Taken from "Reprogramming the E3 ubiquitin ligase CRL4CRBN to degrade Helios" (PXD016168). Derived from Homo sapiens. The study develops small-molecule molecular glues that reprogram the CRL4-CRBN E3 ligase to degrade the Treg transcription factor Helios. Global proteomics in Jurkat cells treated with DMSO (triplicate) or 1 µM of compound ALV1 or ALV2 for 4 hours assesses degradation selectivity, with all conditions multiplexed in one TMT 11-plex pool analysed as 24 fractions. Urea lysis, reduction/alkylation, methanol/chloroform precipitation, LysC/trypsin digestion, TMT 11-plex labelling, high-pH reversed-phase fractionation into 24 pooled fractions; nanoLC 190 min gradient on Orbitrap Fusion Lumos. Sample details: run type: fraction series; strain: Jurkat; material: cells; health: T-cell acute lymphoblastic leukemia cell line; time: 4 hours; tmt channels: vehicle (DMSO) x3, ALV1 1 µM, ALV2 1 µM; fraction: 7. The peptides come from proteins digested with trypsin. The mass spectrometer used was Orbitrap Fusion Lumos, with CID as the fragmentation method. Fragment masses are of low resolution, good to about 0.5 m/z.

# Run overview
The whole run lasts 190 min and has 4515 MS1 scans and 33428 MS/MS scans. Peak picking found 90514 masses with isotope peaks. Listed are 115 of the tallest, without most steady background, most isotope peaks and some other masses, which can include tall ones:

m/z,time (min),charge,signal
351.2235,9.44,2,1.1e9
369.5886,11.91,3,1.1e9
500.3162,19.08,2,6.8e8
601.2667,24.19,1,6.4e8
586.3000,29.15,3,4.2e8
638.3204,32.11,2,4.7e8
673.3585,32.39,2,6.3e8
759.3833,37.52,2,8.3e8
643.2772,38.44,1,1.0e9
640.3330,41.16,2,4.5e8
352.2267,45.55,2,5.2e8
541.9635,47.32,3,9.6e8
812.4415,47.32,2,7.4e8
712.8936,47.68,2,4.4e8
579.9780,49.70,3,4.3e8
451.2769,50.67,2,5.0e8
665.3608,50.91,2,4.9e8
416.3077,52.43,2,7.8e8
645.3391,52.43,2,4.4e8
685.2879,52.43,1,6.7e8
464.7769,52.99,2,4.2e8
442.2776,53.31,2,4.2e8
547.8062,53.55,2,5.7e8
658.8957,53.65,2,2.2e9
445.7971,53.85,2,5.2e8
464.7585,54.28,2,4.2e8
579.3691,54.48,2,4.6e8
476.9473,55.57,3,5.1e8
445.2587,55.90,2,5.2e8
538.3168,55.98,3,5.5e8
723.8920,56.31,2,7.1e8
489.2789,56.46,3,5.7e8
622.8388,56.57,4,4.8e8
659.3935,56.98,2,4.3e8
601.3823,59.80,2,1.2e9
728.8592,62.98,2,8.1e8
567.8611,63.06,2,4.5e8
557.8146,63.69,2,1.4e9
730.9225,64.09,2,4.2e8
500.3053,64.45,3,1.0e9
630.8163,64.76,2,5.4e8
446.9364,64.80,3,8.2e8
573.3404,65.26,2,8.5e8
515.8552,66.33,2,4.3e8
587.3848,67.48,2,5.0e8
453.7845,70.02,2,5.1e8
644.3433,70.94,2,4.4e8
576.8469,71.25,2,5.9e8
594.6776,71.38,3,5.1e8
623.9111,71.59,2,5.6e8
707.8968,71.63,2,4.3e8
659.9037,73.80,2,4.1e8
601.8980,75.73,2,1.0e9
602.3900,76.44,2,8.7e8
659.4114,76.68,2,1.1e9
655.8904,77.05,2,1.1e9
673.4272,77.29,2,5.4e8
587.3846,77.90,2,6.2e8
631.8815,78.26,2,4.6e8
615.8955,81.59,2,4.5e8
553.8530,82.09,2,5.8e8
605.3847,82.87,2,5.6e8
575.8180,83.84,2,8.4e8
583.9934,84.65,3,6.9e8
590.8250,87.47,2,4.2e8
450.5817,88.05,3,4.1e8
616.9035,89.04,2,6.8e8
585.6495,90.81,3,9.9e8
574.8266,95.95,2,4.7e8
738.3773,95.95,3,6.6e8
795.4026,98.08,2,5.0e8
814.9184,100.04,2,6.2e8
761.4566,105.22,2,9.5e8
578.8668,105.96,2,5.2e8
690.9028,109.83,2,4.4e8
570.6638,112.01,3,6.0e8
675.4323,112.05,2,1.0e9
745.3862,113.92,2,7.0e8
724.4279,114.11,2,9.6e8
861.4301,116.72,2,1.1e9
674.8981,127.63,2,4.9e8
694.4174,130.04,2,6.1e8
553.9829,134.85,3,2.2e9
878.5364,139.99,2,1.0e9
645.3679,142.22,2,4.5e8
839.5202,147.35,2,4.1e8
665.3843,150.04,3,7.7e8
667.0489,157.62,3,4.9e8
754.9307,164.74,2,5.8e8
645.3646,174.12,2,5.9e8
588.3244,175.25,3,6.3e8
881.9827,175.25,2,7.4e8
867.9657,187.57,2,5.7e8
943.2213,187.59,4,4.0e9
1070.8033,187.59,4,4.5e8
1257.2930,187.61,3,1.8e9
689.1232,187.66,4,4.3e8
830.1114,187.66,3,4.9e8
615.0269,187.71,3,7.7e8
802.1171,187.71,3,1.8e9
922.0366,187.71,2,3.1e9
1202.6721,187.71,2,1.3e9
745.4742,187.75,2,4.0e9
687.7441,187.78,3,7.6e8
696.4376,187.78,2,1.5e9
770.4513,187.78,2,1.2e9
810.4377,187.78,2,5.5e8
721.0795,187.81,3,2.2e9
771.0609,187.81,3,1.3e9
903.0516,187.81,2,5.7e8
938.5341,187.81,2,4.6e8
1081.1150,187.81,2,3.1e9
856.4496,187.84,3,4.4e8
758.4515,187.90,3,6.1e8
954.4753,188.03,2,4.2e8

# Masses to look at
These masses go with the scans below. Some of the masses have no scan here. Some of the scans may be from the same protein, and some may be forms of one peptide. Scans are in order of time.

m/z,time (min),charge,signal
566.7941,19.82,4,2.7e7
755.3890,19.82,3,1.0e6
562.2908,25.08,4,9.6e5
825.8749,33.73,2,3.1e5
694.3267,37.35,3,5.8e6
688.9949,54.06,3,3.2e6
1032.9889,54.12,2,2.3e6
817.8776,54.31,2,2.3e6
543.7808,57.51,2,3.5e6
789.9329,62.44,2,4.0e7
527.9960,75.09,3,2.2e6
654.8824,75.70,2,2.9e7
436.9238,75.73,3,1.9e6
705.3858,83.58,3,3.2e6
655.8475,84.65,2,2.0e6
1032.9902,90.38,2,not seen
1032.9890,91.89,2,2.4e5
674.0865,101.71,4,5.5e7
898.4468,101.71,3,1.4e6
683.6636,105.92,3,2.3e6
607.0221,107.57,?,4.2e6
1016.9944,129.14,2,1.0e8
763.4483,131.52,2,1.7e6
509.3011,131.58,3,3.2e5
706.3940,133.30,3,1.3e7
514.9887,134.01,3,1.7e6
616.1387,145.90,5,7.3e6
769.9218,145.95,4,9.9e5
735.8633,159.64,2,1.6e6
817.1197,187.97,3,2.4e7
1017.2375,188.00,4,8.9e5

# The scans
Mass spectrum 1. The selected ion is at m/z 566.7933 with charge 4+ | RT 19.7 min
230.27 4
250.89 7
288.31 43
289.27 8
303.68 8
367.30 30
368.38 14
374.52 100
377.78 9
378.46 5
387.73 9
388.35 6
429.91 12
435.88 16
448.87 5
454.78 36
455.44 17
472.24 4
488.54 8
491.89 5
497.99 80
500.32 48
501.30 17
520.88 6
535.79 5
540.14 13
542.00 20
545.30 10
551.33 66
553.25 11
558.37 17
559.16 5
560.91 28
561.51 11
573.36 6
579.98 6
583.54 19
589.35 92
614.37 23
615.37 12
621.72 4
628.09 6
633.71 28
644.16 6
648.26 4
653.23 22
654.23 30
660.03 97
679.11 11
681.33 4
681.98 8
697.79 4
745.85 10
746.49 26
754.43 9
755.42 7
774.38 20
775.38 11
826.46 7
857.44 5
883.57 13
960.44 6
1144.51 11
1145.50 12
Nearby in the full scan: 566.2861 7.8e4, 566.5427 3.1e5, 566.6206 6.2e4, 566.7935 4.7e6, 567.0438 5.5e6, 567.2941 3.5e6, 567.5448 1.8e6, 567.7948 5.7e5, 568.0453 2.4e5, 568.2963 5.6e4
What each peak is:
250.89,y4++
288.31,y2
367.30,b1
387.73,y6++
435.88,b8+++
454.78,b4++ or b9+++
497.99,b10+++
500.32,y4
501.30,y4 isotope
551.33,b3
560.91,b6++
589.35,b12+++
614.37,y5
615.37,y5 isotope
633.71,y15+++
653.23,b8++
660.03,b14+++
679.11,y12++
681.33,b9++
745.85,b10++
774.38,y6
775.38,y6 isotope
857.44,y13++
960.44,y8
1144.51,y10
Hits:
1. (+229.16)-HPSK(+229.16)PDPSGEC(+57.02)NPDLR, 99%

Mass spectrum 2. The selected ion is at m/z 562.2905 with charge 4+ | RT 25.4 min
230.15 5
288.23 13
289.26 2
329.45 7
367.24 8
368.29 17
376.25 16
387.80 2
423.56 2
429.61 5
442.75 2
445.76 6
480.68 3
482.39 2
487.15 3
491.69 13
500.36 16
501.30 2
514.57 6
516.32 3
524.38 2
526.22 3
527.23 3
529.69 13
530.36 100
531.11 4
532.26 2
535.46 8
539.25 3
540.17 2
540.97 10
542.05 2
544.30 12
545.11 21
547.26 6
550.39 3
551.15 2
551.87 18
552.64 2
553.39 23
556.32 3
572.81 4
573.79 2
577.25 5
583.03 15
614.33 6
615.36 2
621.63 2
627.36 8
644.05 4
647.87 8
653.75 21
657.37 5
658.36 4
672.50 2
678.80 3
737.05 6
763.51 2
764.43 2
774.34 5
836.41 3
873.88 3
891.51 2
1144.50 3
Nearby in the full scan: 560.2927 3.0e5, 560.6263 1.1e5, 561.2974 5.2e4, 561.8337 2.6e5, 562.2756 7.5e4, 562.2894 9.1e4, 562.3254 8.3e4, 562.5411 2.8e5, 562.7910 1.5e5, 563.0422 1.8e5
Compared with scan 1, this peptide measures about 18.01 Da lighter. Shared peaks include that scan's b1, y2, y4, y5, y6, y6++, y10 and y12++. Moved by the same mass, divided by the ion's charge: scan 1's b6++ to 551.87, b8++ to 644.05, b10++ to 737.05, b10+++ to 491.69, b12+++ to 583.03.
What each peak is:
288.23,y2
367.24,b1
387.80,y6++
445.76,b4++
480.68,y8++
491.69,b10+++
500.36,y4
501.30,y4 isotope
545.11,b11+++
551.87,b6++
572.81,y10++
583.03,b12+++
614.33,y5
615.36,y5 isotope
627.36,y15+++
644.05,b8++
653.75,b14+++
678.80,y12++
737.05,b10++
774.34,y6
1144.50,y10
Hits:
1. (+229.16)-HPS(-18.01)K(+229.16)PDPSGEC(+57.02)NPDLR, 80%
2. (+229.16)-HPSK(+229.16)PD(-18.01)PSGEC(+57.02)NPDLR, 10%

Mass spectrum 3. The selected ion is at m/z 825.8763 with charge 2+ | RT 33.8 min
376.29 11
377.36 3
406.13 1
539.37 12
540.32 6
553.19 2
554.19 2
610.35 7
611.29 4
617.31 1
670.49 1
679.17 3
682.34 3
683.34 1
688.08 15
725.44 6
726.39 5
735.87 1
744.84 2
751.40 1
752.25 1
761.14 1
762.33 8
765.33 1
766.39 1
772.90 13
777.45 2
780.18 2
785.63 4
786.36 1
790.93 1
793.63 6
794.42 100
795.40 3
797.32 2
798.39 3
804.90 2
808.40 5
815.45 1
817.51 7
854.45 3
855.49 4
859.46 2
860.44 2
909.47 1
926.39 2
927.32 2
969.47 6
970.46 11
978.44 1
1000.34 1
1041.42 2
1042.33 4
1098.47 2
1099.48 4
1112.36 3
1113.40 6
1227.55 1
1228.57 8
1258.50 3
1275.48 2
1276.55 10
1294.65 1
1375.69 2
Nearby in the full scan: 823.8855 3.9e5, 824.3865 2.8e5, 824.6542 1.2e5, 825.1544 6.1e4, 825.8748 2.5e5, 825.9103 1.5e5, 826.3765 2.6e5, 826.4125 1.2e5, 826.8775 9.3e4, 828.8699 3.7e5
What each peak is:
376.29,y1
377.36,y1 isotope
539.37,y2
610.35,y3
682.34,b5
683.34,b5 isotope
688.08,y9++
725.44,y4
797.32,b6
854.45,y5
926.39,b7
969.47,y6
1041.42,b8
1098.47,y7
1112.36,b9
1258.50,b10-NH3
1275.48,b10
Hits:
1. YLM(+15.99)EEDEDAYK(+229.16), 99%

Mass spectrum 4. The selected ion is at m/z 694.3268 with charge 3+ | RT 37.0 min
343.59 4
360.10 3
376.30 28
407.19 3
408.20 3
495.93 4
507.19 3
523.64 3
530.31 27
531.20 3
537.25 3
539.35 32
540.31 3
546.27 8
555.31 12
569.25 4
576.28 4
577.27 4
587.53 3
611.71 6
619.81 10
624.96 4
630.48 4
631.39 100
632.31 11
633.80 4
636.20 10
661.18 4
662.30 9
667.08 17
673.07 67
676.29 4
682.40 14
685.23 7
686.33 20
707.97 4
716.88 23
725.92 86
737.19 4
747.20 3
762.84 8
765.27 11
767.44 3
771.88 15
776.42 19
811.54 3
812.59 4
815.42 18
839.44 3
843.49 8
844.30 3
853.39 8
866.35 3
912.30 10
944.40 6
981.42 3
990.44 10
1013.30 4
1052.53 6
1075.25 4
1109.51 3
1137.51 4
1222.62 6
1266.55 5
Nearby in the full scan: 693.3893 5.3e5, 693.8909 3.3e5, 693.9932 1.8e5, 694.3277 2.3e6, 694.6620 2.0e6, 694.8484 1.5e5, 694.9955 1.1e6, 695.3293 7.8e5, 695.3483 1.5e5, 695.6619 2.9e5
What each peak is:
376.30,y1
408.20,y4++
530.31,b3
531.20,b3 isotope
539.35,y2
540.31,y2 isotope
569.25,b8++
619.81,y7++
631.39,b4
632.31,b4 isotope
633.80,b9++
686.33,y3
716.88,y9-H2O++
725.92,y9++
762.84,b11-H2O++
771.88,b11++
776.42,y10++
815.42,y4
843.49,b6
844.30,b6 isotope
853.39,b12++
944.40,y5
1137.51,b8
1266.55,b9
Hits:
1. (+229.16)-NSVTPDM(+31.99)MEEM(+15.99)YK(+229.16), 70%
2. (+229.16)-NSVTPDMM(+31.99)EEM(+15.99)YK(+229.16), 20%

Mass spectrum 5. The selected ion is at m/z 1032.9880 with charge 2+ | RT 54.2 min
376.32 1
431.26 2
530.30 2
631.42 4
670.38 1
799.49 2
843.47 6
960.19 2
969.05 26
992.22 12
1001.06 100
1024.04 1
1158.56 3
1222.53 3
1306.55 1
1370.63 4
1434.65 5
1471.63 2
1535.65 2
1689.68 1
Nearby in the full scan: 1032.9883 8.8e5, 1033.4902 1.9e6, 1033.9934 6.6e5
What each peak is:
376.32,y1
431.26,b2
530.30,b3
631.42,b4
670.38,y3
799.49,y4
843.47,b6
1222.53,y7
1434.65,y9
1535.65,y10
1689.68,b12
Hits:
1. (+229.16)-NSVTPDM(+15.99)M(+15.99)EEMYK(+229.16), 90%

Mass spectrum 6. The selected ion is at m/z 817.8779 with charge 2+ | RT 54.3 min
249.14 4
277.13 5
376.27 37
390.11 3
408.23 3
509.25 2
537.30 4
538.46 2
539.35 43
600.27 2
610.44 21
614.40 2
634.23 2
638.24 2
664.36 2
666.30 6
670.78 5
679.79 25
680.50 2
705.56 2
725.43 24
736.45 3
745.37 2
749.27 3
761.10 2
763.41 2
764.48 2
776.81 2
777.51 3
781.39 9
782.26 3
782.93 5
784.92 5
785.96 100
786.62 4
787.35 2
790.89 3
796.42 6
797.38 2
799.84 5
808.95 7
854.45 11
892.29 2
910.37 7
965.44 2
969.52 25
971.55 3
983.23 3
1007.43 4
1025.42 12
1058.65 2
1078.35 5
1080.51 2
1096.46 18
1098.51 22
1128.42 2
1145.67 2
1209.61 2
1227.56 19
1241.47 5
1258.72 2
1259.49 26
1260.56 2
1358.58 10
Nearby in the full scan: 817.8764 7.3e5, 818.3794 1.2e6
Relative to scan 3, this peptide measures about 16.00 Da lighter. The peaks in common include scan 3's y1, y2, y3, y4, y5, y6 and y7. Moved by the same mass: scan 3's b5 to 666.30, b6 to 781.39, b7 to 910.37, b8 to 1025.42, b9 to 1096.46.
What each peak is:
249.14,a2
277.13,b2
376.27,y1
390.11,b3-H2O
408.23,b3
509.25,a4
537.30,b4
538.46,b4 isotope
539.35,y2
610.44,y3
638.24,a5
666.30,b5
670.78,y9-H2O++
679.79,y9++
725.43,y4
736.45,y10++
763.41,b6-H2O
781.39,b6
782.26,b6 isotope
808.95,parent-H2O++
854.45,y5
892.29,b7-H2O
910.37,b7
969.52,y6
1007.43,b8-H2O
1025.42,b8
1078.35,b9-H2O
1080.51,y7-H2O
1096.46,b9
1098.51,y7
1209.61,y8-H2O
1227.56,y8
1241.47,b10-H2O
1259.49,b10
1260.56,b10 isotope
1358.58,y9
Hits:
1. YLMEEDEDAYK(+229.16), 99%

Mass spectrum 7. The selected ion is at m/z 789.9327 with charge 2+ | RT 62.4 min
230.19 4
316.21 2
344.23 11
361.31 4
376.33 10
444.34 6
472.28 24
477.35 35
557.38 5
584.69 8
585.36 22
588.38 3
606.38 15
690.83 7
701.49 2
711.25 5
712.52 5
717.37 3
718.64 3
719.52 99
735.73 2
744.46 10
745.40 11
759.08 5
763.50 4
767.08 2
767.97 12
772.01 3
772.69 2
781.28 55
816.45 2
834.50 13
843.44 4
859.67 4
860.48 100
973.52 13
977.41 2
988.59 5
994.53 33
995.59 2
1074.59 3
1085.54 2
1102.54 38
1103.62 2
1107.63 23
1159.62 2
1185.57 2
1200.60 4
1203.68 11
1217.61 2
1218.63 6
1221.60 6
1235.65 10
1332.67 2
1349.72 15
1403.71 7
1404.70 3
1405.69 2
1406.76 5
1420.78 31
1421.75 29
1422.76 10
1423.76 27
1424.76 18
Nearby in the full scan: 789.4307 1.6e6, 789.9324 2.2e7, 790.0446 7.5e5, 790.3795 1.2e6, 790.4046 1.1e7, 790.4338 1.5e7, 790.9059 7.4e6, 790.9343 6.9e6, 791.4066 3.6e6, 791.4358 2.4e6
What each peak is:
316.21,a1
344.23,b1
376.33,y1
444.34,a2
472.28,b2
477.35,y2
557.38,a3
585.36,b3
588.38,y3-H2O
606.38,y3
701.49,y4-H2O
717.37,a4
719.52,y4
745.40,b4
781.28,parent-H2O++
816.45,y5-H2O
834.50,y5
843.44,b5-NH3
860.48,b5
973.52,b6
977.41,y6-NH3
994.53,y6
995.59,y6 isotope
1074.59,a7
1085.54,b7-NH3
1102.54,b7
1103.62,b7 isotope
1107.63,y7
1185.57,b8-H2O
1203.68,b8
1217.61,y8-H2O
1218.63,y8-NH3
1235.65,y8
Hits:
1. (+229.16)-NQLC(+57.02)DLETK(+229.16), 99%

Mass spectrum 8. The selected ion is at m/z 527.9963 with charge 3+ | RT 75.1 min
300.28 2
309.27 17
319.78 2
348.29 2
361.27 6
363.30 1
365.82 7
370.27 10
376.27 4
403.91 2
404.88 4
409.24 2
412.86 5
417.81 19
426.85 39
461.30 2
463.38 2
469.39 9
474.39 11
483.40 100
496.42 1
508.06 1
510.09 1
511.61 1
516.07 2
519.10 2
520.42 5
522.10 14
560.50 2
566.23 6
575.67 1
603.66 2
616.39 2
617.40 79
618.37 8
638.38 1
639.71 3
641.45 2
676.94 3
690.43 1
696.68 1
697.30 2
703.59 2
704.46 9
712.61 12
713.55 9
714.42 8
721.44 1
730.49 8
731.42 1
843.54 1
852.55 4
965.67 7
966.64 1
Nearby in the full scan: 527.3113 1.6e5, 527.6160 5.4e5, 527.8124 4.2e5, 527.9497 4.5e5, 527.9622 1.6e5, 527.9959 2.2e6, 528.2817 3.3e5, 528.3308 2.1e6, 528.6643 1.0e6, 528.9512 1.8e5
What each peak is:
309.27,y4++
365.82,y5++
370.27,b5++
376.27,y1
417.81,b6-H2O++
426.85,b6++
463.38,y2
474.39,b7-H2O++
483.40,b7++
520.42,y3
522.10,parent-H2O+++
617.40,y4
618.37,y4 isotope
730.49,y5
731.42,y5 isotope
852.55,b6
965.67,b7
966.64,b7 isotope
Hits:
1. (+229.16)-LSAHTILPGSK(+229.16), 99%

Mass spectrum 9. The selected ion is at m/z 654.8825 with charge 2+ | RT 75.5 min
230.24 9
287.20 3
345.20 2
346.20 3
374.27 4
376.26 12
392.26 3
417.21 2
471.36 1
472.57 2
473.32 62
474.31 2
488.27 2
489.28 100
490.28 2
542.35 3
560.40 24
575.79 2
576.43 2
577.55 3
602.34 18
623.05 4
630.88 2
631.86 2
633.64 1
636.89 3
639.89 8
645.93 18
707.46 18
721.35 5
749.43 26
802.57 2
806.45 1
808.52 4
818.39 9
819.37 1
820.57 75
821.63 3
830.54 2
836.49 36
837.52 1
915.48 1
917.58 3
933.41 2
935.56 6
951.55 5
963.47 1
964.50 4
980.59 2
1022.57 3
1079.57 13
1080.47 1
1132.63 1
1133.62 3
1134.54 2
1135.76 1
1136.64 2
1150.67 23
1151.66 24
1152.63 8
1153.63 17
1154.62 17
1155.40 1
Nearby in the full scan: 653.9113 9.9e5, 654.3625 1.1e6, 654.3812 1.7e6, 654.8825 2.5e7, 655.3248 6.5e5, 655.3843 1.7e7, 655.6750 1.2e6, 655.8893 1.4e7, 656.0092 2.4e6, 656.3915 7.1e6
What each peak is:
287.20,b1
345.20,y4-H2O++
346.20,a2
374.27,b2
376.26,y1
473.32,y2
474.31,y2 isotope
489.28,b3
490.28,b3 isotope
542.35,y3-H2O
560.40,y3
602.34,b4
645.93,parent-H2O++
707.46,y4
721.35,a5
749.43,b5
808.52,a6
818.39,b6-H2O
819.37,b6-H2O isotope
820.57,y5
821.63,y5 isotope
836.49,b6
837.52,b6 isotope
917.58,y6-H2O
935.56,y6
1022.57,y7
Hits:
1. (+229.16)-GSDLFSPK(+229.16), 99%

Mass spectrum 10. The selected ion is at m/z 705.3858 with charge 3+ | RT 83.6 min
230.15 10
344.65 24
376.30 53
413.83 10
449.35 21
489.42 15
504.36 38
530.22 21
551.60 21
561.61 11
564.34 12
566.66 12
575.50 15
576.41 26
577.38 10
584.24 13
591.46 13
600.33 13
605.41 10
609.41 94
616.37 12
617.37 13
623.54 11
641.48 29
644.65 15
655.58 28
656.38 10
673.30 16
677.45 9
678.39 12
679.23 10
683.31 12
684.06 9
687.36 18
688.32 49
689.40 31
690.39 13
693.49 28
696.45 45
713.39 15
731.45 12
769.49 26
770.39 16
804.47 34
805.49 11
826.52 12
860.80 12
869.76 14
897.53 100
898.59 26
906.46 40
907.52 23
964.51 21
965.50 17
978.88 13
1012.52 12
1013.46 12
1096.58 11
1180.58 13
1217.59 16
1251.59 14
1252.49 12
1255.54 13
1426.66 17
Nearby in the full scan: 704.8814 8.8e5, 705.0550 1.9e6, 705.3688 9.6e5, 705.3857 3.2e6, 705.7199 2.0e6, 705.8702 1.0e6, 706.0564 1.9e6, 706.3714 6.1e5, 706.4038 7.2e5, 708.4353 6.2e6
What each peak is:
376.30,y1
504.36,y2
591.46,y3
609.41,y9++
616.37,b4
688.32,y4
713.39,b5
826.52,b6
897.53,b7
898.59,b7 isotope
1217.59,y9
1426.66,b12
Hits:
1. (+229.16)-SLEGPLAPSTDEPSQK(+229.16), 99%

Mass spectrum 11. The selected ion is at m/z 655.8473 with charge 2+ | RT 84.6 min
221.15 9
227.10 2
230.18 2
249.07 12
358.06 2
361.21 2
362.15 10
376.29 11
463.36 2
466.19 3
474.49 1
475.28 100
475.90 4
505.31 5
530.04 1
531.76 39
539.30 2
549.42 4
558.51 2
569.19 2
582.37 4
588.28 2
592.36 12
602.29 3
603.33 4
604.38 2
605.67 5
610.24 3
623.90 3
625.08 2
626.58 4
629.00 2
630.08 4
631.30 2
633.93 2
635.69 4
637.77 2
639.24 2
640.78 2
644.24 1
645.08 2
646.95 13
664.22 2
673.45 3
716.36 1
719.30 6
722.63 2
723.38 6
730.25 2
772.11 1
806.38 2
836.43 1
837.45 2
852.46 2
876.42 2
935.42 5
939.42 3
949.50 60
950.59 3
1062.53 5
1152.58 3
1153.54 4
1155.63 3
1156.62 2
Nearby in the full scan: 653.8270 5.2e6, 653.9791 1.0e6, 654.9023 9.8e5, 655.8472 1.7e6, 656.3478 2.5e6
What each peak is:
221.15,a2
249.07,b2
362.15,b3
376.29,y1
475.28,y6++
505.31,y2
531.76,y7++
588.28,b5
592.36,y3
646.95,parent-H2O++
719.30,b6
723.38,y4
806.38,b7
852.46,y5
935.42,b8
949.50,y6
950.59,y6 isotope
1062.53,y7
Hits:
1. TFLPEMSEK(+229.16), 99%

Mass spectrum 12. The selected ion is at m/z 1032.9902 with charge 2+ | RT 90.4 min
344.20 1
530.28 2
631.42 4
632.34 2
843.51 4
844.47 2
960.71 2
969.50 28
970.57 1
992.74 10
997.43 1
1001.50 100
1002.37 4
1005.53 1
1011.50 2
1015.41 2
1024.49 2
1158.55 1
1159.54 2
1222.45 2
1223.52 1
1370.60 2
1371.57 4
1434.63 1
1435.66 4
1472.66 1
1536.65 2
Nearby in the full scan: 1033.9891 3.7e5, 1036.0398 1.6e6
What each peak is:
344.20,b1
631.42,b4
843.51,b6
844.47,b6 isotope
Hits:
1. (+229.16)-NSVTPDMM(+15.99)EEM(+15.99)YK(+229.16), 35%
2. (+229.16)-NSVTPDM(+15.99)MEEM(+15.99)YK(+229.16), 30%
3. (+229.16)-NSVTPDM(+15.99)M(+15.99)EEMYK(+229.16), 20%

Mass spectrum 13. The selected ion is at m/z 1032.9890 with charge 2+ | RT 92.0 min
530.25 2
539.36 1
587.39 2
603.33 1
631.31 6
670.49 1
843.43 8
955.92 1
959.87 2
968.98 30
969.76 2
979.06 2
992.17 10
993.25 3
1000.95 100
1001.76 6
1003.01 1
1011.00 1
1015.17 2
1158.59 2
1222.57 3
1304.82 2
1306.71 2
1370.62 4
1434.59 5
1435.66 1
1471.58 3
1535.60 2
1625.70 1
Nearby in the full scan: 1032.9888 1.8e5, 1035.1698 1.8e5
Same precursor as scan 5, but 38 min later. Recurring here: that scan's b3, b4, b6, y7, y9 and y10.
What each peak is:
530.25,b3
539.36,y2
631.31,b4
843.43,b6
1222.57,y7
1434.59,y9
1435.66,y9 isotope
1535.60,y10
Hits:
1. (+229.16)-NSVTPDM(+15.99)M(+15.99)EEMYK(+229.16), 65%
2. (+229.16)-NSVTPDMM(+15.99)EEM(+15.99)YK(+229.16), 10%
3. (+229.16)-NSVTPDM(+15.99)MEEM(+15.99)YK(+229.16), 10%

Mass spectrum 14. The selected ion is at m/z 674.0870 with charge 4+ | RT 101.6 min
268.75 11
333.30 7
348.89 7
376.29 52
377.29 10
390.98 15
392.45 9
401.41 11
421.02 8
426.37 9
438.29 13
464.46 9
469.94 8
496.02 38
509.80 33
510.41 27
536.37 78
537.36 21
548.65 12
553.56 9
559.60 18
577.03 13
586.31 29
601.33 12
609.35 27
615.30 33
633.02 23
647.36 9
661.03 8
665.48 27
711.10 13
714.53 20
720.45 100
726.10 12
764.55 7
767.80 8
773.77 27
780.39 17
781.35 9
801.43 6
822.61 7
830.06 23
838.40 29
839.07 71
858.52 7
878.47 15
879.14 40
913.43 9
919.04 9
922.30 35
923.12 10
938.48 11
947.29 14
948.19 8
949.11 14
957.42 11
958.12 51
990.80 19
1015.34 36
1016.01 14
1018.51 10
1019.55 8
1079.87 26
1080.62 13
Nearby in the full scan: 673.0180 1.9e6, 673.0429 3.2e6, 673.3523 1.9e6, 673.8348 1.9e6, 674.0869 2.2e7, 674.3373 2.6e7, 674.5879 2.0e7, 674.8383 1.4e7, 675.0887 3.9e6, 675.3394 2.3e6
What each peak is:
268.75,y2++
333.30,y3++
376.29,y1
377.29,y1 isotope
390.98,y4++
401.41,b5++
426.37,y5++
469.94,y6++
509.80,b7++
536.37,y2
537.36,y2 isotope
601.33,b3
615.30,b9++ or b14+++
647.36,y3-H2O
661.03,y15+++
665.48,y3
714.53,b4
720.45,b17+++
780.39,y4
781.35,y4 isotope
801.43,b5
838.40,y12++
858.52,b6
878.47,b13++
922.30,b14++
938.48,y6
947.29,y14++
990.80,y15++
1015.34,b16++
1018.51,b7
1019.55,b7 isotope
1079.87,b17++
Hits:
1. (+229.16)-HFSISGC(+57.02)PLYHNLSADEC(+57.02)K(+229.16), 99%

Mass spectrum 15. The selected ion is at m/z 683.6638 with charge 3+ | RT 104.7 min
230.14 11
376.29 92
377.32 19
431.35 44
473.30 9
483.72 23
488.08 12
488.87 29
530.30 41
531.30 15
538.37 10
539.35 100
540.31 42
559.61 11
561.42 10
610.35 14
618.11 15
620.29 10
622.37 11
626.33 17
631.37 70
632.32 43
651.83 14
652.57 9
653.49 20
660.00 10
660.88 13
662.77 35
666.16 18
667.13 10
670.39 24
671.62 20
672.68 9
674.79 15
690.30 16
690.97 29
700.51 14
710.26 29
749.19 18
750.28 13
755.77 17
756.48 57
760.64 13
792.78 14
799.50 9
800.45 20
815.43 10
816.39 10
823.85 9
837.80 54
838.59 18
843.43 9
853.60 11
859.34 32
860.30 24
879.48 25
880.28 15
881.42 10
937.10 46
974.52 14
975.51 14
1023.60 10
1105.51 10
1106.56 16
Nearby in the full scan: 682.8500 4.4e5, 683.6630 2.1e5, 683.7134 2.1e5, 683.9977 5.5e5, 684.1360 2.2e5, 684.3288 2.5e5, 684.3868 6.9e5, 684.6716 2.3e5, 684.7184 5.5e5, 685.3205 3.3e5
Relative to scan 5, this peptide measures about 15.99 Da lighter. Recurring here: scan 5's b2, b3, b4, b6, y1, y3 and y4.
What each peak is:
376.29,y1
377.32,y1 isotope
431.35,b2
530.30,b3
531.30,b3 isotope
538.37,y6++
539.35,y2
540.31,y2 isotope
561.42,b8++
631.37,b4
670.39,y3
690.30,b10++
755.77,b11++
760.64,y10++
799.50,y4
837.80,b12++
843.43,b6
853.60,y12++
974.52,b7
Hits:
1. (+229.16)-NSVTPDMM(+15.99)EEMYK(+229.16), 98%

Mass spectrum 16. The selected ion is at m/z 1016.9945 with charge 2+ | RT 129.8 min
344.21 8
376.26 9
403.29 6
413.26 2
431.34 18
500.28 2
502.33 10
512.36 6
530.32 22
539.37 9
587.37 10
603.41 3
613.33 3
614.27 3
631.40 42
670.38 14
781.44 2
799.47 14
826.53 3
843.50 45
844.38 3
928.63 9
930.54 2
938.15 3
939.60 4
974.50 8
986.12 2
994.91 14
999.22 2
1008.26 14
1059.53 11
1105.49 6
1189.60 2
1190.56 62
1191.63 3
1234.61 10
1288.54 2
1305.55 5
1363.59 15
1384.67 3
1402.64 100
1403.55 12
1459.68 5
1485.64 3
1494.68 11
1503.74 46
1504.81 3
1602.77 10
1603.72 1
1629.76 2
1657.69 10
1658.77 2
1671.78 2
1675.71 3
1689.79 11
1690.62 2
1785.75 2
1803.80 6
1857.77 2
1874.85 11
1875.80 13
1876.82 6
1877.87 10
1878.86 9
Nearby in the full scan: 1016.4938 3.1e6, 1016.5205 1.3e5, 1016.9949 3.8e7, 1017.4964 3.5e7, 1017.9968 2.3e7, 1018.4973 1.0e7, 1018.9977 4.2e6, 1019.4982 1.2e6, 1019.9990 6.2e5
Against scan 15, the neutral mass is about 16.00 Da lighter. Shared peaks include that scan's b3, b4, b6, b7, y1, y2, y3 and y4.
What each peak is:
344.21,b1
376.26,y1
403.29,a2
413.26,b2-H2O
431.34,b2
502.33,a3
512.36,b3-H2O
530.32,b3
539.37,y2
603.41,a4
613.33,b4-H2O
631.40,b4
670.38,y3
781.44,y4-H2O
799.47,y4
826.53,b6-NH3
843.50,b6
844.38,b6 isotope
928.63,y5
974.50,b7
1008.26,parent-H2O++
1059.53,y6
1105.49,b8
1190.56,y7
1191.63,y7 isotope
1234.61,b9
1288.54,y8-NH3
1305.55,y8
1363.59,b10
1384.67,y9-H2O
1402.64,y9
1403.55,y9 isotope
1485.64,y10-H2O
1494.68,b11
1503.74,y10
1504.81,y10 isotope
1602.77,y11
1603.72,y11 isotope
1657.69,b12
1658.77,b12 isotope
1671.78,y12-H2O
1689.79,y12
1690.62,y12 isotope
Hits:
1. (+229.16)-NSVTPDMMEEMYK(+229.16), 99%

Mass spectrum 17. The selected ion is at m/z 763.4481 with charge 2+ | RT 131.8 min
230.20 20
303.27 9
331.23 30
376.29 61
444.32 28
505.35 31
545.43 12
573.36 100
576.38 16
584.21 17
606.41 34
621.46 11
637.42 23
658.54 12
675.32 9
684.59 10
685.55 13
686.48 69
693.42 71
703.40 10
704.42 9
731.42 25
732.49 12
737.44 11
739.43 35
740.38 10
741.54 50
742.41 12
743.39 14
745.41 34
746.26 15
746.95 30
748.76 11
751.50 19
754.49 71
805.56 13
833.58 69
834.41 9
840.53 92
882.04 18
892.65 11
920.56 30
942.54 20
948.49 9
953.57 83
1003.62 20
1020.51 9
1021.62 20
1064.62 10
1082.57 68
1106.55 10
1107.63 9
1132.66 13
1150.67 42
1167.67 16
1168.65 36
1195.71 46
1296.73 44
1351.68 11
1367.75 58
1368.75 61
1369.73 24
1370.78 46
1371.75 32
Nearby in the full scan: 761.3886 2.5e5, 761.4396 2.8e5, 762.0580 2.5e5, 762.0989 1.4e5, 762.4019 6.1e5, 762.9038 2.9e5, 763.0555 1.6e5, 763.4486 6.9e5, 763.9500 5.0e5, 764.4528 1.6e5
What each peak is:
303.27,a1
331.23,b1
376.29,y1
444.32,b2
505.35,y2
545.43,a3
573.36,b3
606.41,y3
686.48,b4
693.42,y4
754.49,parent-H2O++
805.56,a5
833.58,b5
834.41,b5 isotope
840.53,y5
920.56,b6
953.57,y6
1003.62,b7-H2O
1021.62,b7
1064.62,y7-H2O
1082.57,y7
1132.66,b8-H2O
1150.67,b8
1195.71,y8
Hits:
1. (+229.16)-TIELFSTEK(+229.16), 99%

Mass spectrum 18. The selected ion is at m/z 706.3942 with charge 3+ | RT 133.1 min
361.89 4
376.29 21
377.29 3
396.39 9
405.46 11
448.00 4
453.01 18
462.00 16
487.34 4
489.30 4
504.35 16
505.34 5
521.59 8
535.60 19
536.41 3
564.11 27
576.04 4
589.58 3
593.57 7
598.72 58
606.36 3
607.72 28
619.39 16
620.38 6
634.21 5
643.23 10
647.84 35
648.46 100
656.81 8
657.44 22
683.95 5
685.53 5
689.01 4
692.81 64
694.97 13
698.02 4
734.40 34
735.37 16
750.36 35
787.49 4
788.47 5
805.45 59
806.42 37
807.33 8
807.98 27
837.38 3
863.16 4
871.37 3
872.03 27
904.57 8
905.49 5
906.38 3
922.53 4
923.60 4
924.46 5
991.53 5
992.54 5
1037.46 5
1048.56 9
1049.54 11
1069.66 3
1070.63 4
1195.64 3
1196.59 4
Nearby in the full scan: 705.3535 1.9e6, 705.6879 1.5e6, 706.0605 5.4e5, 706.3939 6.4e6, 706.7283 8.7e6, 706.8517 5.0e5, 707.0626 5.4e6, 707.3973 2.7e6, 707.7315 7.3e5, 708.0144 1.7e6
What each peak is:
376.29,y1
377.29,y1 isotope
396.39,b5-H2O++
405.46,b5++
453.01,y6++ or b6-H2O++
462.00,b6++
504.35,y2
505.34,y2 isotope
535.60,b7++
564.11,b8++
598.72,y9++
607.72,b9++
619.39,y3
620.38,y3 isotope
647.84,b10-H2O++
656.81,b10++
692.81,b11++
734.40,y4
735.37,y4 isotope
750.36,b12++
787.49,y5-H2O
805.45,y5
806.42,y5 isotope
871.37,b14++
904.57,y6 or b6-H2O
922.53,b6
991.53,y7
1048.56,y8
1069.66,b7
Hits:
1. (+229.16)-LLHESLFGSVADDQK(+229.16), 99%

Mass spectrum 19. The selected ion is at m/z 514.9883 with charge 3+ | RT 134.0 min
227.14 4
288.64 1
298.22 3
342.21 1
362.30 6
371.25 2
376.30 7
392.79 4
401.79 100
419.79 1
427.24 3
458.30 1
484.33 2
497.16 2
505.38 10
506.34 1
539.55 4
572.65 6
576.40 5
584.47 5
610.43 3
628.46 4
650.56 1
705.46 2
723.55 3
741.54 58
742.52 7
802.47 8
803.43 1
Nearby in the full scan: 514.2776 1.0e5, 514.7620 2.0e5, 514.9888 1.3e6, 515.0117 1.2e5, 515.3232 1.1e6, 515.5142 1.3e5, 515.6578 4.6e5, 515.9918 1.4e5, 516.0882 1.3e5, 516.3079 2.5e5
What each peak is:
362.30,b5-H2O++
371.25,b5++
376.30,y1
392.79,y5-H2O++
401.79,y5++
484.33,b7++
505.38,y2
506.34,y2 isotope
576.40,y3
584.47,b9++
610.43,b4-H2O
628.46,b4
705.46,y4
723.55,b5-H2O
741.54,b5
742.52,b5 isotope
802.47,y5
803.43,y5 isotope
Hits:
1. (+229.16)-ALLTIPEAEK(+229.16), 99%

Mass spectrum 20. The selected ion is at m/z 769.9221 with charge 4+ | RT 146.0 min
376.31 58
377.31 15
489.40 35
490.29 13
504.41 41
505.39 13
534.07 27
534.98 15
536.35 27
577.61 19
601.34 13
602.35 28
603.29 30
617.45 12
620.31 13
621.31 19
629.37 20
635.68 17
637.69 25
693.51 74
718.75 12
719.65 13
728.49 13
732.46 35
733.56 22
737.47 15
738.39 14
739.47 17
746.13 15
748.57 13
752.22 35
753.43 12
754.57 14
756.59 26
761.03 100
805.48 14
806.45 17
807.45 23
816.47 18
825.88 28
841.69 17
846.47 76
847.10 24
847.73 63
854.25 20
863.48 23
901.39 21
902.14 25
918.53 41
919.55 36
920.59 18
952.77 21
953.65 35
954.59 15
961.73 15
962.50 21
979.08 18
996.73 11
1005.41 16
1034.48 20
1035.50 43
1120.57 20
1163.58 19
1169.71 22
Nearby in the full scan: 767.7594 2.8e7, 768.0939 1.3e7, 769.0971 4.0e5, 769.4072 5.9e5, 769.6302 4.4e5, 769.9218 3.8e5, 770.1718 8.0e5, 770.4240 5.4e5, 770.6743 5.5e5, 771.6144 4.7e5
What each peak is:
376.31,y1
377.31,y1 isotope
489.40,y2
490.29,y2 isotope
602.35,y3
629.37,b4
693.51,b10++
728.49,b5
739.47,y4
846.47,y12++
979.08,y14++
1005.41,b15++
1120.57,b8
1169.71,b18++
Hits:
1. (+229.16)-GVENVYTQHQPFLHETLDHLIK(+229.16), 90%

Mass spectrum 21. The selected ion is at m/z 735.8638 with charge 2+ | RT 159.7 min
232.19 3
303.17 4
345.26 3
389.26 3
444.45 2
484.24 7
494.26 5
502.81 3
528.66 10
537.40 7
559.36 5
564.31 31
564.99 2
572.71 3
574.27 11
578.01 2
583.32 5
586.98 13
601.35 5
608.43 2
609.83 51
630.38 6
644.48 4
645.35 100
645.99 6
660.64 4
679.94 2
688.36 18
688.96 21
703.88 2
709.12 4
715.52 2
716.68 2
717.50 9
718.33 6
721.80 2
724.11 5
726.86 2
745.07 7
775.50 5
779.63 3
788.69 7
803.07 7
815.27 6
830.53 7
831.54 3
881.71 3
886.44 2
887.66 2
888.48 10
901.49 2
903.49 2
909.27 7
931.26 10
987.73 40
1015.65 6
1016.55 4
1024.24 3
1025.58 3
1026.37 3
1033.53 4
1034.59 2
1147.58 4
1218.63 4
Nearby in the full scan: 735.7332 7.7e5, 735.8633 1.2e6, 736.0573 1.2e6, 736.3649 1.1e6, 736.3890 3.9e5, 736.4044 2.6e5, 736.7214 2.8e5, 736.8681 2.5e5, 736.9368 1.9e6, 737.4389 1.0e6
What each peak is:
444.45,a2
484.24,y4
583.32,y5
644.48,b4
775.50,b5
888.48,b6
987.73,b7
1147.58,b8
1218.63,b9
Hits:
1. (+229.16)-IEGDMIVC(+57.02)AAY, 90%

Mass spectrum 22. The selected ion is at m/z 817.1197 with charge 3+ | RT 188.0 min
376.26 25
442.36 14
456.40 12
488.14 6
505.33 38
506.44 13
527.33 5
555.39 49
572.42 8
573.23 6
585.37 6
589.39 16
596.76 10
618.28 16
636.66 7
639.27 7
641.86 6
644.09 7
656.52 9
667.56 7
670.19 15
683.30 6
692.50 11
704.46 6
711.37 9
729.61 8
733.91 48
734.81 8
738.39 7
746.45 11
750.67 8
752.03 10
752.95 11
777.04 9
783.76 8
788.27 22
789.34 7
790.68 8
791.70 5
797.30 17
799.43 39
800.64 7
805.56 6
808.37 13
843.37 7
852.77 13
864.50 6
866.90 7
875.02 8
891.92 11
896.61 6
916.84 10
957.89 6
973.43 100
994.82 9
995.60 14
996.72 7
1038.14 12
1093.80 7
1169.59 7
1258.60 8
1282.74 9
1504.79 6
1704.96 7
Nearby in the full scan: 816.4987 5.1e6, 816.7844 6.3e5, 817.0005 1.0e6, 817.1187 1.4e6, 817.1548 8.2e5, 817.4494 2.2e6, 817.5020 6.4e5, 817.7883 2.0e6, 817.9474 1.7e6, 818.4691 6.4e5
What each peak is:
376.26,y1
442.36,b2
505.33,y2
506.44,y2 isotope
618.28,y3
746.45,y4
788.27,b11++
843.37,b12-H2O++
852.77,b12++
916.84,b13++
973.43,b14++
995.60,y14-H2O++
Hits:
1. (+229.16)-LVYQIFDTFFAEQIEK(+229.16), 98%

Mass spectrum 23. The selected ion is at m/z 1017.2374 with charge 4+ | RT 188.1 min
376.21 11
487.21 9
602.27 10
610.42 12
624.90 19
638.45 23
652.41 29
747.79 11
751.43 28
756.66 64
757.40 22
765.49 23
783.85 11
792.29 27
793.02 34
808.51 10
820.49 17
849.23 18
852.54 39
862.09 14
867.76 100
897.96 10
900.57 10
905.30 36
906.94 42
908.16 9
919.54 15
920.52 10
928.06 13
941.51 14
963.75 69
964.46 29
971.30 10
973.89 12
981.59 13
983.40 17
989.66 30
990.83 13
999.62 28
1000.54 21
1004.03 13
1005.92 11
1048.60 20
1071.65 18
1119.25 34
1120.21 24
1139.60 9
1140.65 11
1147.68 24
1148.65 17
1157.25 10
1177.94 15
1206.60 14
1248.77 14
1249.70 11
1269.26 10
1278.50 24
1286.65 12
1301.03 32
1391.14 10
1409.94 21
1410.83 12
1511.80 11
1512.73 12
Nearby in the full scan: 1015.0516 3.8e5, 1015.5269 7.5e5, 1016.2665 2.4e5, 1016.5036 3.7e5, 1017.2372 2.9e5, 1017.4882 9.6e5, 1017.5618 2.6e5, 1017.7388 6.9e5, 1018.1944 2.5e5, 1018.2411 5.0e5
What each peak is:
487.21,y5
602.27,y6
756.66,y14++
820.49,b5
919.54,b6
920.52,b6 isotope
1048.60,b7
1119.25,b18-H2O++
1139.60,y10
1147.68,b8
1148.65,b8 isotope
1177.94,y22++
1248.77,b9
1249.70,b9 isotope
1269.26,b21-H2O++
1278.50,b21++
1286.65,y11
1391.14,b24++
1409.94,y26++
1511.80,y14
1512.73,y14 isotope
Hits:
1. (+229.16)-IYEGQVEVTGDEYNVESIDGQPGAFTC(+57.02)YLDAGLAR, 90%

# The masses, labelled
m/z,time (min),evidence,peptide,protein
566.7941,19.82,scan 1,(+229.16)-HPSK(+229.16)PDPSGEC(+57.02)NPDLR,RBBP4
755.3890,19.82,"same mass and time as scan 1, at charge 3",(+229.16)-HPSK(+229.16)PDPSGEC(+57.02)NPDLR,RBBP4
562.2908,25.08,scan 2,(+229.16)-HPS(-18.01)K(+229.16)PDPSGEC(+57.02)NPDLR (site uncertain),RBBP4
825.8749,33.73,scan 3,YLM(+15.99)EEDEDAYK(+229.16),RPL5
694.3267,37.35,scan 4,(+229.16)-NSVTPDM(+31.99)MEEM(+15.99)YK(+229.16) (site uncertain),RPL5
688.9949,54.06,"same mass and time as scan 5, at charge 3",(+229.16)-NSVTPDM(+15.99)M(+15.99)EEMYK(+229.16),RPL5
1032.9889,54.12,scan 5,(+229.16)-NSVTPDM(+15.99)M(+15.99)EEMYK(+229.16),RPL5
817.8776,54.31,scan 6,YLMEEDEDAYK(+229.16),RPL5
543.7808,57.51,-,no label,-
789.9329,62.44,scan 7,(+229.16)-NQLC(+57.02)DLETK(+229.16),DNMT1
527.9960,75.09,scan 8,(+229.16)-LSAHTILPGSK(+229.16),ANKRD11
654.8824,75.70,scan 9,(+229.16)-GSDLFSPK(+229.16),VPS45
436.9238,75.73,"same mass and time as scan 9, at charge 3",(+229.16)-GSDLFSPK(+229.16),VPS45
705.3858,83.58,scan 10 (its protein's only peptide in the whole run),(+229.16)-SLEGPLAPSTDEPSQK(+229.16),KLHL6 (rests on one peptide)
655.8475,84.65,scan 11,TFLPEMSEK(+229.16),NDUFA10
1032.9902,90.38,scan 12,(+229.16)-NSVTPDMM(+15.99)EEM(+15.99)YK(+229.16) (site uncertain),RPL5
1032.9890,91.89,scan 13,(+229.16)-NSVTPDM(+15.99)M(+15.99)EEMYK(+229.16) (site uncertain),RPL5
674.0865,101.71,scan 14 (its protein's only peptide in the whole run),(+229.16)-HFSISGC(+57.02)PLYHNLSADEC(+57.02)K(+229.16),KAT7 (rests on one peptide)
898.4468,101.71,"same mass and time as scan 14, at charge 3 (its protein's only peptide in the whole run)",(+229.16)-HFSISGC(+57.02)PLYHNLSADEC(+57.02)K(+229.16),KAT7 (rests on one peptide)
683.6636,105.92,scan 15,(+229.16)-NSVTPDMM(+15.99)EEMYK(+229.16),RPL5
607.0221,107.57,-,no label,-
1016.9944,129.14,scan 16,(+229.16)-NSVTPDMMEEMYK(+229.16),RPL5
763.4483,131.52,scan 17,(+229.16)-TIELFSTEK(+229.16),ANKRD11
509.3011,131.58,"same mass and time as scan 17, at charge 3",(+229.16)-TIELFSTEK(+229.16),ANKRD11
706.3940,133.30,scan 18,(+229.16)-LLHESLFGSVADDQK(+229.16),RBBP4 (or a close relative)
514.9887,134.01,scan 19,(+229.16)-ALLTIPEAEK(+229.16),CAND1
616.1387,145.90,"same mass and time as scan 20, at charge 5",(+229.16)-GVENVYTQHQPFLHETLDHLIK(+229.16),VPS45
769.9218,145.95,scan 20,(+229.16)-GVENVYTQHQPFLHETLDHLIK(+229.16),VPS45
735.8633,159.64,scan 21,(+229.16)-IEGDMIVC(+57.02)AAY,RPL5
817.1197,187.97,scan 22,(+229.16)-LVYQIFDTFFAEQIEK(+229.16),DNMT1
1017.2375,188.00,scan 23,(+229.16)-IYEGQVEVTGDEYNVESIDGQPGAFTC(+57.02)YLDAGLAR,RPL5

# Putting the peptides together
- Scans 1, 2 and 18: 2 peptides of Histone-binding protein RBBP4 (RBBP4, Q09028). These scans cover residues 157-172 and 237-251 of its 425 residues. 1 of the peptides could also come from a close relative.
- Scans 3, 4, 5, 6, 12, 13, 15, 16, 21 and 23: 4 peptides of Large ribosomal subunit protein uL18 (RPL5, P46777). These scans cover residues 69-79, 118-152, 210-220 and 229-241 of its 297 residues.
- Scans 7 and 22: 2 peptides of DNA (cytosine-5)-methyltransferase 1 (DNMT1, P26358). These scans cover residues 59-67 and 623-638 of its 1616 residues.
- Scans 8 and 17: 2 peptides of Ankyrin repeat domain-containing protein 11 (ANKRD11, Q6UB99). These scans cover residues 428-438 and 1419-1427 of its 2663 residues.
- Scans 9 and 20: 2 peptides of Vacuolar protein sorting-associated protein 45 (VPS45, Q9NRW7). These scans cover residues 436-443 and 458-479 of its 570 residues.